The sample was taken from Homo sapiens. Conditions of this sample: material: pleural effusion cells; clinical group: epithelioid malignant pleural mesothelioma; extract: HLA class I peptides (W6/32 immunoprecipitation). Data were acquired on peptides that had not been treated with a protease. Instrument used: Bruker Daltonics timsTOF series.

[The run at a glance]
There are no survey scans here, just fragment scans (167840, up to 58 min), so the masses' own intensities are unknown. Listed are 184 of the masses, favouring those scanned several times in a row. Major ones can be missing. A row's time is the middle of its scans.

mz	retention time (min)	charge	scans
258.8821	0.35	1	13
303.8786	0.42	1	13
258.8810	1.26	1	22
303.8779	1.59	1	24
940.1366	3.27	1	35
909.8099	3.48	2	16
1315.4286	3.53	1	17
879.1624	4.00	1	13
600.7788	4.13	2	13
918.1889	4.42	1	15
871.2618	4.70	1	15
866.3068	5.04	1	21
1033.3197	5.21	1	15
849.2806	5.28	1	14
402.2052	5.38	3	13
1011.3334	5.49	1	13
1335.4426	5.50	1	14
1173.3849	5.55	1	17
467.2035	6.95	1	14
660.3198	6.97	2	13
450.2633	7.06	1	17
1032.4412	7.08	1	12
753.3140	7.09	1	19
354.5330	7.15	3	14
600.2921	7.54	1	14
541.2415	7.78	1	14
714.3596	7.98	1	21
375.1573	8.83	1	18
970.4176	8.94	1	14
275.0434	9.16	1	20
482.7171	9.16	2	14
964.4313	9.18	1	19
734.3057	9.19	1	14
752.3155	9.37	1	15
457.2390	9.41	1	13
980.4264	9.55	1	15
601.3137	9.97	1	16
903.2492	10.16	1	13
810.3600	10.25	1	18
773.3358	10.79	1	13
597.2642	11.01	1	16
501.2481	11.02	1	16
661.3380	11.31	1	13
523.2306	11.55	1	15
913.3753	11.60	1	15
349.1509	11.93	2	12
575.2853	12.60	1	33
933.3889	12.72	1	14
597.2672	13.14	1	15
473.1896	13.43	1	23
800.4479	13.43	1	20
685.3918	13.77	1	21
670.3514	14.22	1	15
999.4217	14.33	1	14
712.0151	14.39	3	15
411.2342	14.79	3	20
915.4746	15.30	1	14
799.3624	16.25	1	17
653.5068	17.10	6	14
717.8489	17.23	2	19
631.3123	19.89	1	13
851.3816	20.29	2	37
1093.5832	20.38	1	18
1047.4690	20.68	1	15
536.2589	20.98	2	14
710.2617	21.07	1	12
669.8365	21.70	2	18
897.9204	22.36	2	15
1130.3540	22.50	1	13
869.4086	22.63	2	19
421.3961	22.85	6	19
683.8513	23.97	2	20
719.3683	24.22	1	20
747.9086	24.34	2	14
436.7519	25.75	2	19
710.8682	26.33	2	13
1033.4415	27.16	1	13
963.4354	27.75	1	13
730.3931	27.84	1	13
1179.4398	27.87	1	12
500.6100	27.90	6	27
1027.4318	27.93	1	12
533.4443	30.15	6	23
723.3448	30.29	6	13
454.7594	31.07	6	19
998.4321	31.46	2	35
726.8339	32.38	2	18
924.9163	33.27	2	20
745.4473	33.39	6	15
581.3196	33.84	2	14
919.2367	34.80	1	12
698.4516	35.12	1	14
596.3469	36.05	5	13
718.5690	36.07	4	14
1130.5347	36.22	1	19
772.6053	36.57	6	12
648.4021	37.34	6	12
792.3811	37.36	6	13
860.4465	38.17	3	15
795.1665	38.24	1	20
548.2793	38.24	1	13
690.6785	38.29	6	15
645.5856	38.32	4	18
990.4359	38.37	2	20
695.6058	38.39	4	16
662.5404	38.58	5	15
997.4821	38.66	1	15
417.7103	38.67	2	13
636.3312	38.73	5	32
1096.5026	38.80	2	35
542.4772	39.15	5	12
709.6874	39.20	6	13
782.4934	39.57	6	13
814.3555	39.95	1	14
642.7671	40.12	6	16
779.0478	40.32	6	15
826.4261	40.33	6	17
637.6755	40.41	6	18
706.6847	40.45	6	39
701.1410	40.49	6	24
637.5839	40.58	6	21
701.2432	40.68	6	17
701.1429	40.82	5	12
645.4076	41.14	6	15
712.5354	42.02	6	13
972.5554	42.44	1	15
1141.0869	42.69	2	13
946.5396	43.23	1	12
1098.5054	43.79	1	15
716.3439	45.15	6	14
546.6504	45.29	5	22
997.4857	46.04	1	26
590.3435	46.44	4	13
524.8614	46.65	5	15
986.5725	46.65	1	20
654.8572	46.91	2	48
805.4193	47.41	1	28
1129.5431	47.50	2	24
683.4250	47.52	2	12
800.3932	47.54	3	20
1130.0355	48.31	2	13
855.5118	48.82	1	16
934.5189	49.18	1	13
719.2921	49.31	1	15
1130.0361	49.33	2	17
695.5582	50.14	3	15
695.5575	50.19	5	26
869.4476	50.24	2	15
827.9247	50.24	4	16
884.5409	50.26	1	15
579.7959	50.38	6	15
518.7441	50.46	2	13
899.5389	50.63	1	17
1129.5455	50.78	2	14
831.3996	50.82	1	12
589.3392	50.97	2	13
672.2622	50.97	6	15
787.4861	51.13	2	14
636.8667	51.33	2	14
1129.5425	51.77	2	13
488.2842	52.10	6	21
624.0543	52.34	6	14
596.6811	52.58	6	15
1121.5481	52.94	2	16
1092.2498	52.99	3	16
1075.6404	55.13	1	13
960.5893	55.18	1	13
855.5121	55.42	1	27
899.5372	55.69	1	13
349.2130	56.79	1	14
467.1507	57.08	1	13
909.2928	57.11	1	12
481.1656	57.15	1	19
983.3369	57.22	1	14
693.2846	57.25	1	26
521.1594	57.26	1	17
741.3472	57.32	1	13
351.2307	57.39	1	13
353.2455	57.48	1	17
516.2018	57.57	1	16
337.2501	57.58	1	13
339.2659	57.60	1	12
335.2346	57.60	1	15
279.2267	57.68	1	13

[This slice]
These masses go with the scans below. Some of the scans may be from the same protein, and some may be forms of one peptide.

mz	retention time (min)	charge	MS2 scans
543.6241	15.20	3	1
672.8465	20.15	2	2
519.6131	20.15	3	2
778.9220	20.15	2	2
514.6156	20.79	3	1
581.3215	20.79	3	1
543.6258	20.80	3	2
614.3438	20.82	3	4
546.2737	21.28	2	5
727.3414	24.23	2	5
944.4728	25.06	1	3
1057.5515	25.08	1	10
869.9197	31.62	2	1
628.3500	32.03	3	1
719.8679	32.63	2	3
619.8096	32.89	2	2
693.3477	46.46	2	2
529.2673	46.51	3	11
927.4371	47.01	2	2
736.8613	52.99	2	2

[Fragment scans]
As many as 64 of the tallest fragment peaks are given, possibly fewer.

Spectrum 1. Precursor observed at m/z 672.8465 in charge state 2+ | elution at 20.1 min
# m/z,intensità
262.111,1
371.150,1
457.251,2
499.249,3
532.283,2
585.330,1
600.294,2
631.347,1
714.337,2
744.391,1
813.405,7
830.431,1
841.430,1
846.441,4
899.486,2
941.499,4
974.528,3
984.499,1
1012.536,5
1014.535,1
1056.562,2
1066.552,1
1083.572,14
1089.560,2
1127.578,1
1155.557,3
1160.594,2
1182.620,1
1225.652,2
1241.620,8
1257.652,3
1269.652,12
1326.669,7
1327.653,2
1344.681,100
Putative IDs:
1. SPADKTNVKAAWG, firm, 99%
From: Hemoglobin subunit alpha (HBA1, P69905) (or a close relative)
Peak assignments: b4 (371.150), int. KAAW (457.251), b5 (499.249), y5 (532.283), b6 (600.294), y6 (631.347), b7 (714.337), b8 (813.405), y8 (846.441), b9 (941.499), y9 (974.528), b10 (1012.536), b11-NH3 (1066.552), b11 (1083.572), y10 (1089.560), y11 (1160.594), y12 (1257.652), b12 (1269.652), p (1344.681)

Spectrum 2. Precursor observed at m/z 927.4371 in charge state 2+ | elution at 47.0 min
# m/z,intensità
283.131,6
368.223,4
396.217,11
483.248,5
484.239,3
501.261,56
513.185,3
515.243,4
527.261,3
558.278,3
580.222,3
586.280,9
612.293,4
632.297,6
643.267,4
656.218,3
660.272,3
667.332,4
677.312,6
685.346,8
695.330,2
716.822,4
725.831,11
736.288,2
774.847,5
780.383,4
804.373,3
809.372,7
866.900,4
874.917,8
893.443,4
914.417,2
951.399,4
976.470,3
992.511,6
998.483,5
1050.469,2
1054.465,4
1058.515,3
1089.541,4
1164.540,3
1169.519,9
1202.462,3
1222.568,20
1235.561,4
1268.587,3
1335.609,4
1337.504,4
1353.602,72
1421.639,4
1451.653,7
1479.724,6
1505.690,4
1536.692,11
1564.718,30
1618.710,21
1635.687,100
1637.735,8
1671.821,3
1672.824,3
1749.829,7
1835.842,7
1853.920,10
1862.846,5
Putative IDs:
1. DALTNAVAHVDDMPNALS, firm, 99%
From: Hemoglobin subunit alpha (HBA1, P69905) (or a close relative)
Peak assignments: int. PNAL (396.217), y5-H2O (483.248), y5-NH3 (484.239), y5 (501.261), b5 (515.243), a6 (558.278), b6 (586.280), y6 (632.297), b7-H2O (667.332), b13++ (677.312), b7 (685.346), b14-H2O++ (716.822), b14++ (725.831), b16-H2O++ (809.372), b17++ (874.917), b9 (893.443), b10 (992.511), y11 (1169.519), b12 (1222.568), y12 (1268.587), b13 (1353.602), y15-H2O (1536.692), b16-NH3 (1618.710)

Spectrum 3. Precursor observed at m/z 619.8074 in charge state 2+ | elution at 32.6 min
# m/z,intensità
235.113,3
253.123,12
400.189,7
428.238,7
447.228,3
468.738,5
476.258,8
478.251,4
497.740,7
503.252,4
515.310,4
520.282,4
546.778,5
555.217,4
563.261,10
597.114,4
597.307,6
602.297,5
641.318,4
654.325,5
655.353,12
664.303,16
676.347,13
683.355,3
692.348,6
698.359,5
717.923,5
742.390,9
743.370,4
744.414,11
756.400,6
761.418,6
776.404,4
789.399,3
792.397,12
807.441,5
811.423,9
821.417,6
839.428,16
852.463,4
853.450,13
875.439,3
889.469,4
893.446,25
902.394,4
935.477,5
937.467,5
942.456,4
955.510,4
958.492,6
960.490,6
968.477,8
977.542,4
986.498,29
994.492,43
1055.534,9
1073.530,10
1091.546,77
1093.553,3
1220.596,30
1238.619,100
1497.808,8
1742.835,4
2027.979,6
Putative IDs:
1. FPTTKTYFPH, firm, 99%
From: Hemoglobin subunit alpha (HBA1, P69905) (or a close relative)
Peak assignments: y2-H2O (235.113), y2 (253.123), y3 (400.189), b4 (447.228), y8++ (497.740), y4 (563.261), y5 (664.303), b6 (676.347), int. PTTKTY (692.348), y6 (792.397), a7 (811.423), b7-H2O (821.417), b7 (839.428), y7-H2O (875.439), y7 (893.446), a8 (958.492), b8-H2O (968.477), b8 (986.498), y8 (994.492), y9-H2O (1073.530), y9 (1091.546), p (1238.619)

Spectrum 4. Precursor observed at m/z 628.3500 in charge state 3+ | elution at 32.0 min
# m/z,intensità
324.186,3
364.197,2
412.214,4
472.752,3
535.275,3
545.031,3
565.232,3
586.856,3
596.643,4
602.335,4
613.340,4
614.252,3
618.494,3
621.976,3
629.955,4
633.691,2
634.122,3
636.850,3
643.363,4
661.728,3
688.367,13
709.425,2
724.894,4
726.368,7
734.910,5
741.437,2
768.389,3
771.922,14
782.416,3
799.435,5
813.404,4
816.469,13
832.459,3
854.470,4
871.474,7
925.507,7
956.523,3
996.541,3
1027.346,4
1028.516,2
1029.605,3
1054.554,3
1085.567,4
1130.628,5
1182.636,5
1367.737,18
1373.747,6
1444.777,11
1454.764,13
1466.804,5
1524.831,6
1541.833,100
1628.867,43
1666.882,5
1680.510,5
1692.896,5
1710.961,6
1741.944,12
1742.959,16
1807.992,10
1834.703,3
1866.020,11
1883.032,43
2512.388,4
Putative IDs:
1. [Acetyl]-VLSPADKTNVKAAWGKVG, firm, 99%
From: Hemoglobin subunit alpha (HBA1, P69905) (or a close relative)
Peak assignments: b3-H2O (324.186), int. PADK (412.214), y7 (688.367), b15-NH3++ (782.416), y8-NH3 (799.435), y8 (816.469), b8 (854.470), y17++ (871.474), y11 (1130.628), y13 (1373.747), y14 (1444.777), y15-NH3 (1524.831), y15 (1541.833), y16 (1628.867), y17 (1741.944), y17 13C (1742.959), b17 (1807.992), p (1883.032)

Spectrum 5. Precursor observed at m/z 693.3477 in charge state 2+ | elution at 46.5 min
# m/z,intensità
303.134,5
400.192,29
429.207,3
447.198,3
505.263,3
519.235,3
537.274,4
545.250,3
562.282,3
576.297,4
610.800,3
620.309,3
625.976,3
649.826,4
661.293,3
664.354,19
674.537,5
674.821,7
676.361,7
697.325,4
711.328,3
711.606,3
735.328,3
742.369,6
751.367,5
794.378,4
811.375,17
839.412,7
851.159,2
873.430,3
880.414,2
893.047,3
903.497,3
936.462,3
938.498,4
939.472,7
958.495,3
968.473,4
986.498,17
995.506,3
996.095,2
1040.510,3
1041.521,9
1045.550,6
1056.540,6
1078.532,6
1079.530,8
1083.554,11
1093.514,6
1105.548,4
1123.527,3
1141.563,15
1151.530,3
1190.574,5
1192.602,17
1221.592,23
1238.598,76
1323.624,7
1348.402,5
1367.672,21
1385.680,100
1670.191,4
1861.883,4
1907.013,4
Relative to scan 3, the neutral mass is about 147.08 Da heavier. The peaks in common include scan 3's b6, b7 and b8. Shifted by that mass: that scan's y5 to 811.375 (y6 here), y6 to 939.472 (y7 here), y7 to 1040.510 (y8 here), y8 to 1141.563 (y9 here).
Putative IDs:
1. FPTTKTYFPHF, firm, 99%
From: Hemoglobin subunit alpha (HBA1, P69905) (or a close relative)
Peak assignments: y2 (303.134), y3 (400.192), b4-H2O (429.207), int. YFPH (545.250), y9-H2O++ (562.282), b10++ (610.800), b6 (676.361), y6 (811.375), b7 (839.412), y7 (939.472), a8 (958.495), b8-H2O (968.473), b8 (986.498), y8 (1040.510), b9 (1083.554), y9-H2O (1123.527), y9 (1141.563), y10-NH3 (1221.592), y10 (1238.598), p (1385.680)

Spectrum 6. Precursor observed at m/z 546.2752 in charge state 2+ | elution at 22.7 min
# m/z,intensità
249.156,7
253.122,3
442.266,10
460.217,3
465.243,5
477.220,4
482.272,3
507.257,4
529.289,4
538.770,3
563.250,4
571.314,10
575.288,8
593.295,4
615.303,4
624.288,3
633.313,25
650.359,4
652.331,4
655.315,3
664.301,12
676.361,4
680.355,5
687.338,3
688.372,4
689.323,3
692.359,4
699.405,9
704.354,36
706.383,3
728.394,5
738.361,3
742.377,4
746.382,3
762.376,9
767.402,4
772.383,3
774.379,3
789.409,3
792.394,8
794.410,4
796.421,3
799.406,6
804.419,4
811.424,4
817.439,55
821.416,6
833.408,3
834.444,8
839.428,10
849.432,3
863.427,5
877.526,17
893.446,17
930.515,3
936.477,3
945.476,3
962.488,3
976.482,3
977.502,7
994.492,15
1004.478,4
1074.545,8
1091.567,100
Relative to scan 3, this peptide measures about 147.06 Da lighter. Shared peaks include scan 3's y2, y4, y5, y6, y7 and y8. Shifted by that mass: scan 3's b6 to 529.289 (b5 here), b7 to 692.359 (b6 here), b8 to 839.428 (b7 here).
Putative IDs:
1. PTTKTYFPH, firm, 99%
From: Hemoglobin subunit alpha (HBA1, P69905) (or a close relative)
Peak assignments: y2 (253.122), b8-NH3++ (460.217), b5 (529.289), y4 (563.250), y5 (664.301), b6 (692.359), y6-H2O (774.379), y6 (792.394), a7 (811.424), b7-H2O (821.416), b7 (839.428), y7 (893.446), b8 (936.477), y8-H2O (976.482), y8 (994.492)

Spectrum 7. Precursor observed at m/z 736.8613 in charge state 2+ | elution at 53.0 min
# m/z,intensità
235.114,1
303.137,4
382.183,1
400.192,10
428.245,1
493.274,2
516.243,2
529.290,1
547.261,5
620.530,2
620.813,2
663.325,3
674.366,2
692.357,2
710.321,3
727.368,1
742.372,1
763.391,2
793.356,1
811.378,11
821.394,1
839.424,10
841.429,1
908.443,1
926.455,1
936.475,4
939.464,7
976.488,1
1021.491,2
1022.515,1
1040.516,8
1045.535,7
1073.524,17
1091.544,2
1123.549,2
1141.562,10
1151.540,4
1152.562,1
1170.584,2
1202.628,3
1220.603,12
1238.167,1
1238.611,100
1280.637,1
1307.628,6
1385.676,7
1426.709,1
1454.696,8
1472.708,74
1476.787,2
Relative to scan 5, this peptide measures about 87.03 Da heavier. Recurring here: that scan's y2, y3, y6, y7, y8, y9 and y10. Shifted by that mass: that scan's b6 to 763.391 (b7 here), b7 to 926.455 (b8 here), b8 to 1073.524 (b9 here), b9 to 1170.584 (b10 here).
Putative IDs:
1. SFPTTKTYFPHF, firm, 99%
From: Hemoglobin subunit alpha (HBA1, P69905) (or a close relative)
Peak assignments: int. PH (235.114), y2 (303.137), y3-H2O (382.183), y3 (400.192), int. PTTK (428.245), b5-H2O (516.243), int. PTTKT (529.290), y4 (547.261), int. PTTKTY (692.357), y5 (710.321), b7 (763.391), y6-H2O (793.356), y6 (811.378), b8-H2O (908.443), b8 (926.455), y7 (939.464), y8-H2O (1022.515), y8 (1040.516), a9 (1045.535), b9 (1073.524), y9-H2O (1123.549), y9 (1141.562), b10-H2O (1152.562), b10 (1170.584), y10-H2O (1220.603), y10 (1238.611), b11 (1307.628), y11 (1385.676), p (1472.708)

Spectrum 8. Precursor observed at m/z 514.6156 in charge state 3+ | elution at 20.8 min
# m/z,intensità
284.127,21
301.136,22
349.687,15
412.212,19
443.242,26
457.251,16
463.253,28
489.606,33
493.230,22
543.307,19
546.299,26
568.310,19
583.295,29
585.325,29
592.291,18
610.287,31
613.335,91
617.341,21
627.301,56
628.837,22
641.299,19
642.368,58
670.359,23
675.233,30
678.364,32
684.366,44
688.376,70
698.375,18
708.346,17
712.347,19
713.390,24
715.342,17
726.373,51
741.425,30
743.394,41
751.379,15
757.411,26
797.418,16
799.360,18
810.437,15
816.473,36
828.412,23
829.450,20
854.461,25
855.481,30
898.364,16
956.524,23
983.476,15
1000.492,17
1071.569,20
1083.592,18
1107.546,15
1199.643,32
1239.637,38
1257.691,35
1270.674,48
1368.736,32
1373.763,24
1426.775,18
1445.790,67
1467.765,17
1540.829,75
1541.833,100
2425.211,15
Compared with scan 4, the neutral mass is about 341.20 Da lighter. The peaks in common include scan 4's y7, y8 and y13.
Putative IDs:
1. PADKTNVKAAWGKVG, firm, 99%
From: Hemoglobin subunit alpha (HBA1, P69905) (or a close relative)
Peak assignments: b3 (284.127), b4 (412.212), int. AWGK (443.242), int. KAAW (457.251), b9++ (463.253), y5 (546.299), b11-NH3++ (583.295), b6-NH3 (610.287), y6 (617.341), b6 (627.301), y13-H2O++ (678.364), b13++ (684.366), y7 (688.376), a7 (698.375), b7-H2O (708.346), b7 (726.373), y8 (816.473), b8 (854.461), b12 (1239.637), y13 (1373.763), y14-H2O (1426.775), p (1541.833)

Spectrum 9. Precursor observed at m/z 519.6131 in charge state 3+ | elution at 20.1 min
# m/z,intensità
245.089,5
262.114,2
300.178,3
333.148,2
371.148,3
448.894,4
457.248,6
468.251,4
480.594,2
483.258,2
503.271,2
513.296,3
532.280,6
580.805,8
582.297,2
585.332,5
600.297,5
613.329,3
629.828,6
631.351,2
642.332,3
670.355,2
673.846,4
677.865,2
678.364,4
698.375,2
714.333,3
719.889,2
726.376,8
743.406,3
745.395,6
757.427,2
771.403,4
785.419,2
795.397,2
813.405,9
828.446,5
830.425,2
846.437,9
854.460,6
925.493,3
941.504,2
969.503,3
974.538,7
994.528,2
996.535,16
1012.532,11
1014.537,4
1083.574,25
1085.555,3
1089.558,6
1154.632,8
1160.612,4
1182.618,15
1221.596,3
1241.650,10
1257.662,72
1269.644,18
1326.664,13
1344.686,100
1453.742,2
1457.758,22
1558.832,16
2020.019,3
Compared with scan 1, this peptide measures about 212.14 Da heavier. Shared peaks include scan 1's y5, y6, y8, y9, y10, y11 and y12.
Putative IDs:
1. VLSPADKTNVKAAWG, firm, 99%
From: Hemoglobin subunit alpha (HBA1, P69905) (or a close relative)
Peak assignments: y2 (262.114), y3 (333.148), int. SPAD (371.148), y13+++ (448.894), int. KAAW (457.248), b10++ (513.296), y5 (532.280), y11++ (580.805), y6 (631.351), y7 (745.395), b8-NH3 (795.397), y8-H2O (828.446), y8 (846.437), y9 (974.538), y10 (1089.558), y11 (1160.612), y12 (1257.662), y13-H2O (1326.664), y13 (1344.686), y14 (1457.758)

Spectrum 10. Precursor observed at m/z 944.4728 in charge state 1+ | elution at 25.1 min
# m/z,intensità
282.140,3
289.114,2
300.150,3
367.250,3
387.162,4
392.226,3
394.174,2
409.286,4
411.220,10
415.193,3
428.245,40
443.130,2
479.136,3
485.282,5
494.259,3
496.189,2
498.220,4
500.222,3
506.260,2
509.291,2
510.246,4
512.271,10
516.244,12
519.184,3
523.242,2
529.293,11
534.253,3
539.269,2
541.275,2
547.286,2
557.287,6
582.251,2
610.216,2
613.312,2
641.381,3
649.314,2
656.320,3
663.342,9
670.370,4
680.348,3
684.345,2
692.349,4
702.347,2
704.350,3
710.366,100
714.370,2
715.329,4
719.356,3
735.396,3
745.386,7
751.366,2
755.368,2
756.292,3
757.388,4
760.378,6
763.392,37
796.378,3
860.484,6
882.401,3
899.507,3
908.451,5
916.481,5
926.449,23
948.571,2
Against scan 7, the neutral mass is about 528.24 Da lighter. The peaks in common include that scan's b7. Shifted by that mass: that scan's y7 to 411.220 (y3 here), y8 to 512.271 (y4 here), y9 to 613.312 (y5 here), y10 to 710.366 (y6 here).
Putative IDs:
1. SFPTTKTY, firm, 99%
From: Hemoglobin subunit alpha (HBA1, P69905) (or a close relative)
Peak assignments: int. PTT-H2O (282.140), int. PTT (300.150), y3 (411.220), b4-H2O (415.193), int. PTTK (428.245), y4-H2O (494.259), a5 (506.260), y4 (512.271), b5-H2O (516.244), int. PTTKT (529.293), b5 (534.253), y5 (613.312), y6-H2O (692.349), y6 (710.366), a7 (735.396), b7-H2O (745.386), b7 (763.392), p-H2O (926.449)

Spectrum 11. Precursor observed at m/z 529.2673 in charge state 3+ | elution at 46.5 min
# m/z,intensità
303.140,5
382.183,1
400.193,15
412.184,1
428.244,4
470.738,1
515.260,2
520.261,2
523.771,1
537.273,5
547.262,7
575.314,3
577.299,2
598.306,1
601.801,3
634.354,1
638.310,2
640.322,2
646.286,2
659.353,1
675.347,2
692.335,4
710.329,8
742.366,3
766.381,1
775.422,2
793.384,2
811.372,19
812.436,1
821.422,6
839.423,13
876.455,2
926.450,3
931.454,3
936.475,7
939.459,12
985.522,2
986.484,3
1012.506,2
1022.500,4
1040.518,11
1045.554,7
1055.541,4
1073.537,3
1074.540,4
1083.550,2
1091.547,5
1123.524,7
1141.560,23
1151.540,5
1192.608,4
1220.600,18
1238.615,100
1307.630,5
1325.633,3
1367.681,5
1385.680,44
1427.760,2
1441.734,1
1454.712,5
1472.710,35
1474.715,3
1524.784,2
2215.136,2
Relative to scan 7, the neutral mass is about 113.07 Da heavier. The peaks in common include scan 7's y4, y5, y6, y7, y8, y9, y10 and y11. Moved by the same mass: scan 7's b7 to 876.455 (b8 here).
Putative IDs:
1. LSFPTTKTYFPHF, firm, 99%
From: Hemoglobin subunit alpha (HBA1, P69905) (or a close relative)
Peak assignments: y2 (303.140), y3-H2O (382.183), y3 (400.193), int. TYF (412.184), int. PTTK (428.244), b9++ (520.261), y4 (547.262), y5 (710.329), b7 (775.422), y6-H2O (793.384), y6 (811.372), b8 (876.455), y7 (939.459), b9-NH3 (1022.500), y8 (1040.518), y9-H2O (1123.524), y9 (1141.560), y10-H2O (1220.600), y10 (1238.615), y11-H2O (1367.681), y11 (1385.680), y12-H2O (1454.712), y12 (1472.710)

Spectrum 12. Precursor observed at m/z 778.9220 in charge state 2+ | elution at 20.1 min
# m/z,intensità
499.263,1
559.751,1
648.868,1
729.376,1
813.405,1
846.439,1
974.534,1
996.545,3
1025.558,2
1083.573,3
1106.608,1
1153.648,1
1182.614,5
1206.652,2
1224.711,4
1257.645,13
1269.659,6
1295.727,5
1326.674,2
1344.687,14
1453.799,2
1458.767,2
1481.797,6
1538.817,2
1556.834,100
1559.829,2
The same neutral mass as scan 9, at another charge and at about the same time. The peaks in common include that scan's y8, y9, y12 and y13.
Putative IDs:
1. VLSPADKTNVKAAWG, firm, 99%
From: Hemoglobin subunit alpha (HBA1, P69905) (or a close relative)
Peak assignments: y14++ (729.376), y8 (846.439), y9 (974.534), b10 (1025.558), b11 (1153.648), b12-H2O (1206.652), y12 (1257.645), b13 (1295.727), y13-H2O (1326.674), y13 (1344.687), a14 (1453.799), b14 (1481.797), p (1556.834)

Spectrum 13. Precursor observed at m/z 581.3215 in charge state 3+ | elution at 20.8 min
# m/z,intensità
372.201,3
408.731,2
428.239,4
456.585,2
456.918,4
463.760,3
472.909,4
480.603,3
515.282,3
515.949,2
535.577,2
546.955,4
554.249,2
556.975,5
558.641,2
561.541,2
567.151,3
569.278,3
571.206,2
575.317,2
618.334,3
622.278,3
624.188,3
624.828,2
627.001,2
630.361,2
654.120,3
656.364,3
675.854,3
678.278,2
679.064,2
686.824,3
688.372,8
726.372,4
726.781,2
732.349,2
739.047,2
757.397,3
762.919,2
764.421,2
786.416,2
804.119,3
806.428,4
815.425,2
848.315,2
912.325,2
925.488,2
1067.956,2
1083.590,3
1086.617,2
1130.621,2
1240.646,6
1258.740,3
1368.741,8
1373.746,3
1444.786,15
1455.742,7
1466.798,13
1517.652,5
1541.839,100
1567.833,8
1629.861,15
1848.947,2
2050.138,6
Compared with scan 4, this peptide measures about 141.09 Da lighter. Shared peaks include that scan's y7, y11, y13, y14 and y15.
Putative IDs:
1. LSPADKTNVKAAWGKVG, firm, 99%
From: Hemoglobin subunit alpha (HBA1, P69905) (or a close relative)
Peak assignments: int. WGK (372.201), y8++ (408.731), b9++ (463.760), y10++ (515.282), p-H2O+++ (575.317), y7 (688.372), y15-NH3++ (762.919), y16-NH3++ (806.428), y11 (1130.621), y12 (1258.740), y13 (1373.746), y14 (1444.786), y15 (1541.839), b15 (1567.833)

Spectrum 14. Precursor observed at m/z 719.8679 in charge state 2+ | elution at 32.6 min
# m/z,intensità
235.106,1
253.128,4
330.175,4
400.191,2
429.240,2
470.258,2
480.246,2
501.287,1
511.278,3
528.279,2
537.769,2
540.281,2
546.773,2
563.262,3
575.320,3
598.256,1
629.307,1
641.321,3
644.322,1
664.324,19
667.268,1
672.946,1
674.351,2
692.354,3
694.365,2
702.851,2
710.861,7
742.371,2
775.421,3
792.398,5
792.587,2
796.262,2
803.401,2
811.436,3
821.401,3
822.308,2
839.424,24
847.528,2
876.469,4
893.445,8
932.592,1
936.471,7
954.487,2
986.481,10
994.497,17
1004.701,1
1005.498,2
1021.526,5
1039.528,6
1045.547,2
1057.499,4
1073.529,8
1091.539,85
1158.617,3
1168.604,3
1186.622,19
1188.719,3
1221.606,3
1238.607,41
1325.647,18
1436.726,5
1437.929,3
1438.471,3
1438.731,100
Against scan 11, the neutral mass is about 147.06 Da lighter. Recurring here: that scan's b7 and b8. Moved by the same mass: that scan's y3 to 253.128 (y2 here), y5 to 563.262 (y4 here), y6 to 664.324 (y5 here), y7 to 792.398 (y6 here), y8 to 893.445 (y7 here).
Putative IDs:
1. LSFPTTKTYFPH, firm, 99%
From: Hemoglobin subunit alpha (HBA1, P69905) (or a close relative)
Peak assignments: int. SF (235.106), y2 (253.128), b3-H2O (330.175), y3 (400.191), b9-H2O++ (511.278), b5-H2O (528.279), y9-NH3++ (537.769), int. KTYF (540.281), y4 (563.262), b6-H2O (629.307), y5 (664.324), int. PTTKTY (692.354), p-H2O++ (710.861), b7 (775.421), y6 (792.398), b8 (876.469), y7 (893.445), y8 (994.497), b9-H2O (1021.526), b9 (1039.528), y9-H2O (1073.529), y9 (1091.539), a10 (1158.617), b10-H2O (1168.604), b10 (1186.622), y10-NH3 (1221.606), y10 (1238.607), y11 (1325.647), p (1438.731)

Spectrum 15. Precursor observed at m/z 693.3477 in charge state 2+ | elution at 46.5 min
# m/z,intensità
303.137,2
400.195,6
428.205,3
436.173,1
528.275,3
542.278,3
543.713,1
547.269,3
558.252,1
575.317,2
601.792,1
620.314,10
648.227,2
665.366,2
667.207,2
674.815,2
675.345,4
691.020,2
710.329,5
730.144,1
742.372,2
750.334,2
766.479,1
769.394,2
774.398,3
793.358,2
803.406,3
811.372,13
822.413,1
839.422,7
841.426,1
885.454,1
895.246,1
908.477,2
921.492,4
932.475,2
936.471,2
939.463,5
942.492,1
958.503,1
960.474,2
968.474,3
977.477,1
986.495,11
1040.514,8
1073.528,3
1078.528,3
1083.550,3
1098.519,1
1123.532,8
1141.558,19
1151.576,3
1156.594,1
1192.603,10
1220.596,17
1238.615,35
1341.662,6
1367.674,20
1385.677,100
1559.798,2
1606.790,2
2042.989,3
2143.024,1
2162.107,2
Same precursor as scan 5 and at about the same time. Recurring here: that scan's b9, y2, y3, y6, y7, y8, y9 and y10.
Putative IDs:
1. FPTTKTYFPHF, firm, 99%
From: Hemoglobin subunit alpha (HBA1, P69905) (or a close relative)
Peak assignments: y2 (303.137), y3 (400.195), b9++ (542.278), y4 (547.269), b5 (575.317), b10-H2O++ (601.792), y5 (710.329), y6-H2O (793.358), y6 (811.372), b7-NH3 (822.413), b7 (839.422), y7 (939.463), a8 (958.503), b8-H2O (968.474), b8 (986.495), y8 (1040.514), b9 (1083.550), y9-H2O (1123.532), y9 (1141.558), a10 (1192.603), b10 (1220.596), y10 (1238.615), p (1385.677)

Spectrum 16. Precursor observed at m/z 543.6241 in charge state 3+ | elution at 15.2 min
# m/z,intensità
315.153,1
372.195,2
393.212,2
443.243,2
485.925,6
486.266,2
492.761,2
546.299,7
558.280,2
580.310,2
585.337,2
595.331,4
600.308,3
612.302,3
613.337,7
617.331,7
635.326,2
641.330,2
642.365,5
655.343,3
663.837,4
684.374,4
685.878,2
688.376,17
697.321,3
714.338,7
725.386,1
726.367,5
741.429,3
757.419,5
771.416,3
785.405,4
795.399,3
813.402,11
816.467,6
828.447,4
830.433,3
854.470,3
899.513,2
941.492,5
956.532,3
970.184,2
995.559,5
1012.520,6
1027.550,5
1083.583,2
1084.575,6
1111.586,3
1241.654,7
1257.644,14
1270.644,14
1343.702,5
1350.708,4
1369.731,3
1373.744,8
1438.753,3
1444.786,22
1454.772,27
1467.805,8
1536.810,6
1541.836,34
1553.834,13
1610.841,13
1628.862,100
Compared with scan 8, the neutral mass is about 87.03 Da heavier. The peaks in common include scan 8's y5, y6, y7, y8 and y13. Moved by the same mass: scan 8's b6 to 714.338 (b7 here), b7 to 813.402 (b8 here), b8 to 941.492 (b9 here).
Putative IDs:
1. SPADKTNVKAAWGKVG, firm, 99%
From: Hemoglobin subunit alpha (HBA1, P69905) (or a close relative)
Peak assignments: int. WGK (372.195), int. AWGK (443.243), y5 (546.299), b6 (600.308), y6 (617.331), b12++ (635.326), b13++ (663.837), y7 (688.376), b7-NH3 (697.321), b7 (714.338), y15++ (771.416), a8 (785.405), b8-H2O (795.399), b8 (813.402), y8 (816.467), b9 (941.492), b10 (1012.520), b11 (1083.583), y13 (1373.744), y14 (1444.786), b14 (1454.772), b15-NH3 (1536.810), y15 (1541.836), b15 (1553.834), p (1628.862)

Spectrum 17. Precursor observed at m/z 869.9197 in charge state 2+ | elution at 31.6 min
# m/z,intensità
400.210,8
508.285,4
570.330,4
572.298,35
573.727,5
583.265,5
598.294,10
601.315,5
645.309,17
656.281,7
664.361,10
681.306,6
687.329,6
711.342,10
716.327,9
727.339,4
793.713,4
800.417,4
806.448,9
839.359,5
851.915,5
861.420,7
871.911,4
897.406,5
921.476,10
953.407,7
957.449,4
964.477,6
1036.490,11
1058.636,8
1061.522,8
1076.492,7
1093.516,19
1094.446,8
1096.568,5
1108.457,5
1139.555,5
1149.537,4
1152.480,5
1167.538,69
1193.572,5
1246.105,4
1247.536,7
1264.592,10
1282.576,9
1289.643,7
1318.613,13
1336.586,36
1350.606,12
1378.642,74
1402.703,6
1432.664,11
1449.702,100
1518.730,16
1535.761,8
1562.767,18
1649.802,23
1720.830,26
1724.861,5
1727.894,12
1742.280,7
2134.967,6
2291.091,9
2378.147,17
Putative IDs:
1. LTNAVAHVDDMPNALSA, firm, 99%
From: Hemoglobin subunit alpha (HBA1, P69905) (or a close relative)
Peak assignments: b4 (400.210), b6 (570.330), y6 (572.298), b13-NH3++ (681.306), b14-H2O++ (716.327), b8 (806.448), p-NH3++ (861.420), b9 (921.476), b10 (1036.490), a11 (1139.555), b11-H2O (1149.537), y11-NH3 (1152.480), b11 (1167.538), b12-NH3 (1247.536), b12 (1264.592), b13 (1378.642), b14-NH3 (1432.664), b14 (1449.702), b15 (1562.767), b16 (1649.802)

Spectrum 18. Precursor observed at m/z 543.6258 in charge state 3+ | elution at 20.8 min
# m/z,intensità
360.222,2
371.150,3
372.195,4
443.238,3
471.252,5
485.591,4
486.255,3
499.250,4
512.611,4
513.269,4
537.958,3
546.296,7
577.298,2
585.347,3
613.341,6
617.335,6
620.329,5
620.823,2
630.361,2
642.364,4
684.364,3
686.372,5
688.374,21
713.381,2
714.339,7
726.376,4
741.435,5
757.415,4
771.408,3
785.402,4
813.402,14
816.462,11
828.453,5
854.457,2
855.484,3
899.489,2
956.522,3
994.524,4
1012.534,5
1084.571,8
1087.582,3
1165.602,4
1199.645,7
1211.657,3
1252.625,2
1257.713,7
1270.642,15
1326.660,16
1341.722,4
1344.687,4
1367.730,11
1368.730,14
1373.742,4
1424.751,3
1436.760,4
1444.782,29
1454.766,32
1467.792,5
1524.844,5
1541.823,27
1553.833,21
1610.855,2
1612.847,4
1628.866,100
Same precursor as scan 16, but 6 min later. The peaks in common include that scan's y5, y6, y7, y8, y13, y14, y15 and y15++.
Putative IDs:
1. SPADKTNVKAAWGKVG, firm, 99%
From: Hemoglobin subunit alpha (HBA1, P69905) (or a close relative)
Peak assignments: y4 (360.222), b4 (371.150), int. WGK (372.195), int. AWGK (443.238), b9++ (471.252), b5 (499.250), int. PADKT (513.269), p-NH3+++ (537.958), y5 (546.296), y6 (617.335), y7 (688.374), b7 (714.339), y15++ (771.408), a8 (785.402), b8 (813.402), y8 (816.462), b10-H2O (994.524), b10 (1012.534), b12-NH3 (1252.625), b13 (1326.660), y13 (1373.742), b14-H2O (1436.760), y14 (1444.782), b14 (1454.766), y15 (1541.823), b15 (1553.833), p (1628.866)

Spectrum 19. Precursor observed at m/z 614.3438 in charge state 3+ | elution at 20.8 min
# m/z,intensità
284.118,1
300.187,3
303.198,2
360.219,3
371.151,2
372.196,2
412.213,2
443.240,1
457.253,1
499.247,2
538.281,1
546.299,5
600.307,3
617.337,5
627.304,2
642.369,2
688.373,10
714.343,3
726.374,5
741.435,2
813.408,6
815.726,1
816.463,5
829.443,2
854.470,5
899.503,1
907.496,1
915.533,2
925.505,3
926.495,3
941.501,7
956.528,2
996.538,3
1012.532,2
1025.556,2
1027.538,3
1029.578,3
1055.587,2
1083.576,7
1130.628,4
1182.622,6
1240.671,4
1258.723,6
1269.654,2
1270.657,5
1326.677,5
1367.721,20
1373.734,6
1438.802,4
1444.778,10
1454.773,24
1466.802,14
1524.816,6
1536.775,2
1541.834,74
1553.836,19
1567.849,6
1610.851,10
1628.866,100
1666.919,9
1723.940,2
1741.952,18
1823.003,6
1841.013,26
Relative to scan 4, this peptide measures about 42.02 Da lighter. The peaks in common include scan 4's y7, y8, y11, y13, y14, y15, y16 and y17.
Putative IDs:
1. VLSPADKTNVKAAWGKVG, firm, 99%
From: Hemoglobin subunit alpha (HBA1, P69905) (or a close relative)
Peak assignments: int. PAD (284.118), b3 (300.187), y3 (303.198), y4 (360.219), int. SPAD (371.151), int. WGK (372.196), int. PADK (412.213), int. AWGK (443.240), int. KAAW (457.253), y5 (546.299), y6-NH3 (600.307), y6 (617.337), int. PADKTN (627.304), y7 (688.373), y8 (816.463), y9 (915.533), b9 (926.495), b10 (1025.556), y10 (1029.578), y11 (1130.628), y12 (1258.723), y13 (1373.734), y14 (1444.778), y15-NH3 (1524.816), y15 (1541.834), y16-H2O (1610.851), y16 (1628.866), b16 (1666.919), y17-H2O (1723.940), y17 (1741.952), p (1841.013)

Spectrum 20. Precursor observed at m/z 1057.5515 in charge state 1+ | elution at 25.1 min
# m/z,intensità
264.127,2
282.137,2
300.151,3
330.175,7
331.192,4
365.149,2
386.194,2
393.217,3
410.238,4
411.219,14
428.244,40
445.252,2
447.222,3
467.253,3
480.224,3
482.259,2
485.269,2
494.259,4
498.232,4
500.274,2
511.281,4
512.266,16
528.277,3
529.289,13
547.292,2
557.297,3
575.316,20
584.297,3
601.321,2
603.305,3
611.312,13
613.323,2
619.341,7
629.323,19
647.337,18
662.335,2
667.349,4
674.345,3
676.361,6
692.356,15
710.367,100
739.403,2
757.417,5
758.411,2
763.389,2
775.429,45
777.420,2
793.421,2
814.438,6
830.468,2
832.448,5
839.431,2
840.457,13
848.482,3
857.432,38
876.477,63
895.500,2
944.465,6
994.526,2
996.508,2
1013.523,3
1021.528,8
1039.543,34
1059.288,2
Compared with scan 10, this peptide measures about 113.08 Da heavier. The peaks in common include scan 10's y3, y4, y5 and y6. Moved by the same mass: that scan's b5 to 647.337 (b6 here), b7 to 876.477 (b8 here).
Putative IDs:
1. LSFPTTKTY, firm, 99%
From: Hemoglobin subunit alpha (HBA1, P69905) (or a close relative)
Peak assignments: int. PTT (300.151), int. TTK (331.192), y3-H2O (393.217), y3 (411.219), int. PTTK (428.244), int. FPTT (447.222), y4-H2O (494.259), y4 (512.266), b5-H2O (528.277), int. PTTKT (529.289), y5 (613.323), a6 (619.341), b6-H2O (629.323), b6 (647.337), y6-H2O (692.356), y6 (710.367), b7-H2O (757.417), b7-NH3 (758.411), b7 (775.429), y7-H2O (839.431), a8 (848.482), y7 (857.432), b8 (876.477), y8 (944.465), p-H2O (1039.543)

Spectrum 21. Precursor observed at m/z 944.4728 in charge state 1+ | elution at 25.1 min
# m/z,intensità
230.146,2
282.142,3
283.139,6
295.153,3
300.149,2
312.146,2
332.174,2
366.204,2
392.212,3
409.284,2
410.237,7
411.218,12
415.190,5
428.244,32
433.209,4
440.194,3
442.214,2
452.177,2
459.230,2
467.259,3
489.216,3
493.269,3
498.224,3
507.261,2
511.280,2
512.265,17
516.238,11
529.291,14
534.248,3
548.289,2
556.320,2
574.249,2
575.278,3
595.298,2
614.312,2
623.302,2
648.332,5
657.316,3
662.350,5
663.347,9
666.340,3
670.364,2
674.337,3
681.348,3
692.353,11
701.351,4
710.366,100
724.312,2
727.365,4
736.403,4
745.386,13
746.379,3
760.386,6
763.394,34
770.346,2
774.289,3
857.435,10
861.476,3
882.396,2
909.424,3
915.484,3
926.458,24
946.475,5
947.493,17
Same precursor as scan 10 and at about the same time. Recurring here: that scan's b5, b7, y3, y4 and y6.
Putative IDs:
1. SFPTTKTY, firm, 99%
From: Hemoglobin subunit alpha (HBA1, P69905) (or a close relative)
Peak assignments: int. TK (230.146), int. PTT-H2O (282.142), y2 (283.139), int. PTT (300.149), y3 (411.218), b4-H2O (415.190), int. PTTK (428.244), b4 (433.209), y4 (512.265), b5-H2O (516.238), int. PTTKT (529.291), b5 (534.248), y5-H2O (595.298), b6 (662.350), y6-H2O (692.353), y6 (710.366), b7-H2O (745.386), b7-NH3 (746.379), b7 (763.394), y7 (857.435), p-H2O (926.458)

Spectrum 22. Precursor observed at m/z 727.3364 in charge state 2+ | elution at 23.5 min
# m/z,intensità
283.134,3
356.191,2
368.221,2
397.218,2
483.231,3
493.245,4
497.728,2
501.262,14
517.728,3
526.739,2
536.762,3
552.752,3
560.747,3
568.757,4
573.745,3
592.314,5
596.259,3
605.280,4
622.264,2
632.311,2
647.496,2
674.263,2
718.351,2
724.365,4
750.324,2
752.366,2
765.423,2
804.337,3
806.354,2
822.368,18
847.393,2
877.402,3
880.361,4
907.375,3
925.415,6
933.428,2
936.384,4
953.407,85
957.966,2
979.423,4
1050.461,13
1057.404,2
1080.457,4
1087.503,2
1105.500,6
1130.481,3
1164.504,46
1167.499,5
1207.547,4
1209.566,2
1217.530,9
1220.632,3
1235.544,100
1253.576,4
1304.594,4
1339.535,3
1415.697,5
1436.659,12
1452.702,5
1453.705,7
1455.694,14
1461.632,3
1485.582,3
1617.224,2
Relative to scan 2, this peptide measures about 400.20 Da lighter. Shared peaks include scan 2's y5 and y6. Shifted by that mass: scan 2's b9 to 493.245 (b5 here), b10 to 592.314 (b6 here), b12 to 822.368 (b8 here), b13 to 953.407 (b9 here).
Putative IDs:
1. NAVAHVDDMPNALS, firm, 99%
From: Hemoglobin subunit alpha (HBA1, P69905) (or a close relative)
Peak assignments: int. PNA (283.134), b4 (356.191), b5 (493.245), y5 (501.262), b11-H2O++ (573.745), b6 (592.314), y6 (632.311), b8 (822.368), a9 (925.415), b9-NH3 (936.384), b9 (953.407), b10 (1050.461), y10-H2O (1080.457), b11 (1164.504), a12 (1207.547), b12-H2O (1217.530), b12 (1235.544)

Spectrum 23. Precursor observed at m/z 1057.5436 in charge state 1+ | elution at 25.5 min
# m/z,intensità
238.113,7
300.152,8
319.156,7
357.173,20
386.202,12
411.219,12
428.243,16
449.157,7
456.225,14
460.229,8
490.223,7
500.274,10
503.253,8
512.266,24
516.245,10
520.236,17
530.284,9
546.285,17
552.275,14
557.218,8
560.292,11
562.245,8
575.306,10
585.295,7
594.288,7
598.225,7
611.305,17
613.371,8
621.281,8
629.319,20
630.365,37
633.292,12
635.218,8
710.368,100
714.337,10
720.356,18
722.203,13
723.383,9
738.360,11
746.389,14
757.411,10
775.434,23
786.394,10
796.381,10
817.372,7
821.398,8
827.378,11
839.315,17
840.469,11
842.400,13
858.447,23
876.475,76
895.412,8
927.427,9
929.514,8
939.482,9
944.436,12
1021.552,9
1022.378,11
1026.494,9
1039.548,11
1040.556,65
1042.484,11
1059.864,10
The same precursor as scan 20 and at about the same time. Recurring here: that scan's b7, b8, y3, y4 and y6.
Putative IDs:
1. LSFPTTKTY, firm, 99%
From: Hemoglobin subunit alpha (HBA1, P69905) (or a close relative)
Peak assignments: int. PTT (300.152), y3 (411.219), int. PTTK (428.243), y4 (512.266), b5 (546.285), b6-H2O (629.319), y6 (710.368), b7-H2O (757.411), b7 (775.434), b8 (876.475), y8-NH3 (927.427), p-H2O (1039.548)

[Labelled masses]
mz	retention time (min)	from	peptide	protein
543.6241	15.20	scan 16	SPADKTNVKAAWGKVG	HBA1 (or a close relative)
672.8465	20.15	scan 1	SPADKTNVKAAWG	HBA1 (or a close relative)
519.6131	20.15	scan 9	VLSPADKTNVKAAWG	HBA1 (or a close relative)
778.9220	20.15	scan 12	VLSPADKTNVKAAWG	HBA1 (or a close relative)
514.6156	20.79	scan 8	PADKTNVKAAWGKVG	HBA1 (or a close relative)
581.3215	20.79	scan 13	LSPADKTNVKAAWGKVG	HBA1 (or a close relative)
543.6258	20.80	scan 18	SPADKTNVKAAWGKVG	HBA1 (or a close relative)
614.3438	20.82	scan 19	VLSPADKTNVKAAWGKVG	HBA1 (or a close relative)
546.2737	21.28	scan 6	PTTKTYFPH	HBA1 (or a close relative)
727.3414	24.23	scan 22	NAVAHVDDMPNALS	HBA1 (or a close relative)
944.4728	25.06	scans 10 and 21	SFPTTKTY	HBA1 (or a close relative)
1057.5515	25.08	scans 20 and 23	LSFPTTKTY	HBA1 (or a close relative)
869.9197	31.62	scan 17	LTNAVAHVDDMPNALSA	HBA1 (or a close relative)
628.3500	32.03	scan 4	[Acetyl]-VLSPADKTNVKAAWGKVG	HBA1 (or a close relative)
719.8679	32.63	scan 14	LSFPTTKTYFPH	HBA1 (or a close relative)
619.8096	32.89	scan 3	FPTTKTYFPH	HBA1 (or a close relative)
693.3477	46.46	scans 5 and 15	FPTTKTYFPHF	HBA1 (or a close relative)
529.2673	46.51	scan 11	LSFPTTKTYFPHF	HBA1 (or a close relative)
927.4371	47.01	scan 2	DALTNAVAHVDDMPNALS	HBA1 (or a close relative)
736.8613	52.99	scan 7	SFPTTKTYFPHF	HBA1 (or a close relative)

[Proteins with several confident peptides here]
- Scans 1, 2, 3, 4, 5, 6, 7, 8, 9, 10, 11, 12, 13, 14, 15, 16, 17, 18, 19, 20, 21, 22 and 23: 17 peptides of Hemoglobin subunit alpha (HBA1, P69905). These scans cover residues 2-19, 35-47 and 65-83 of its 142 residues.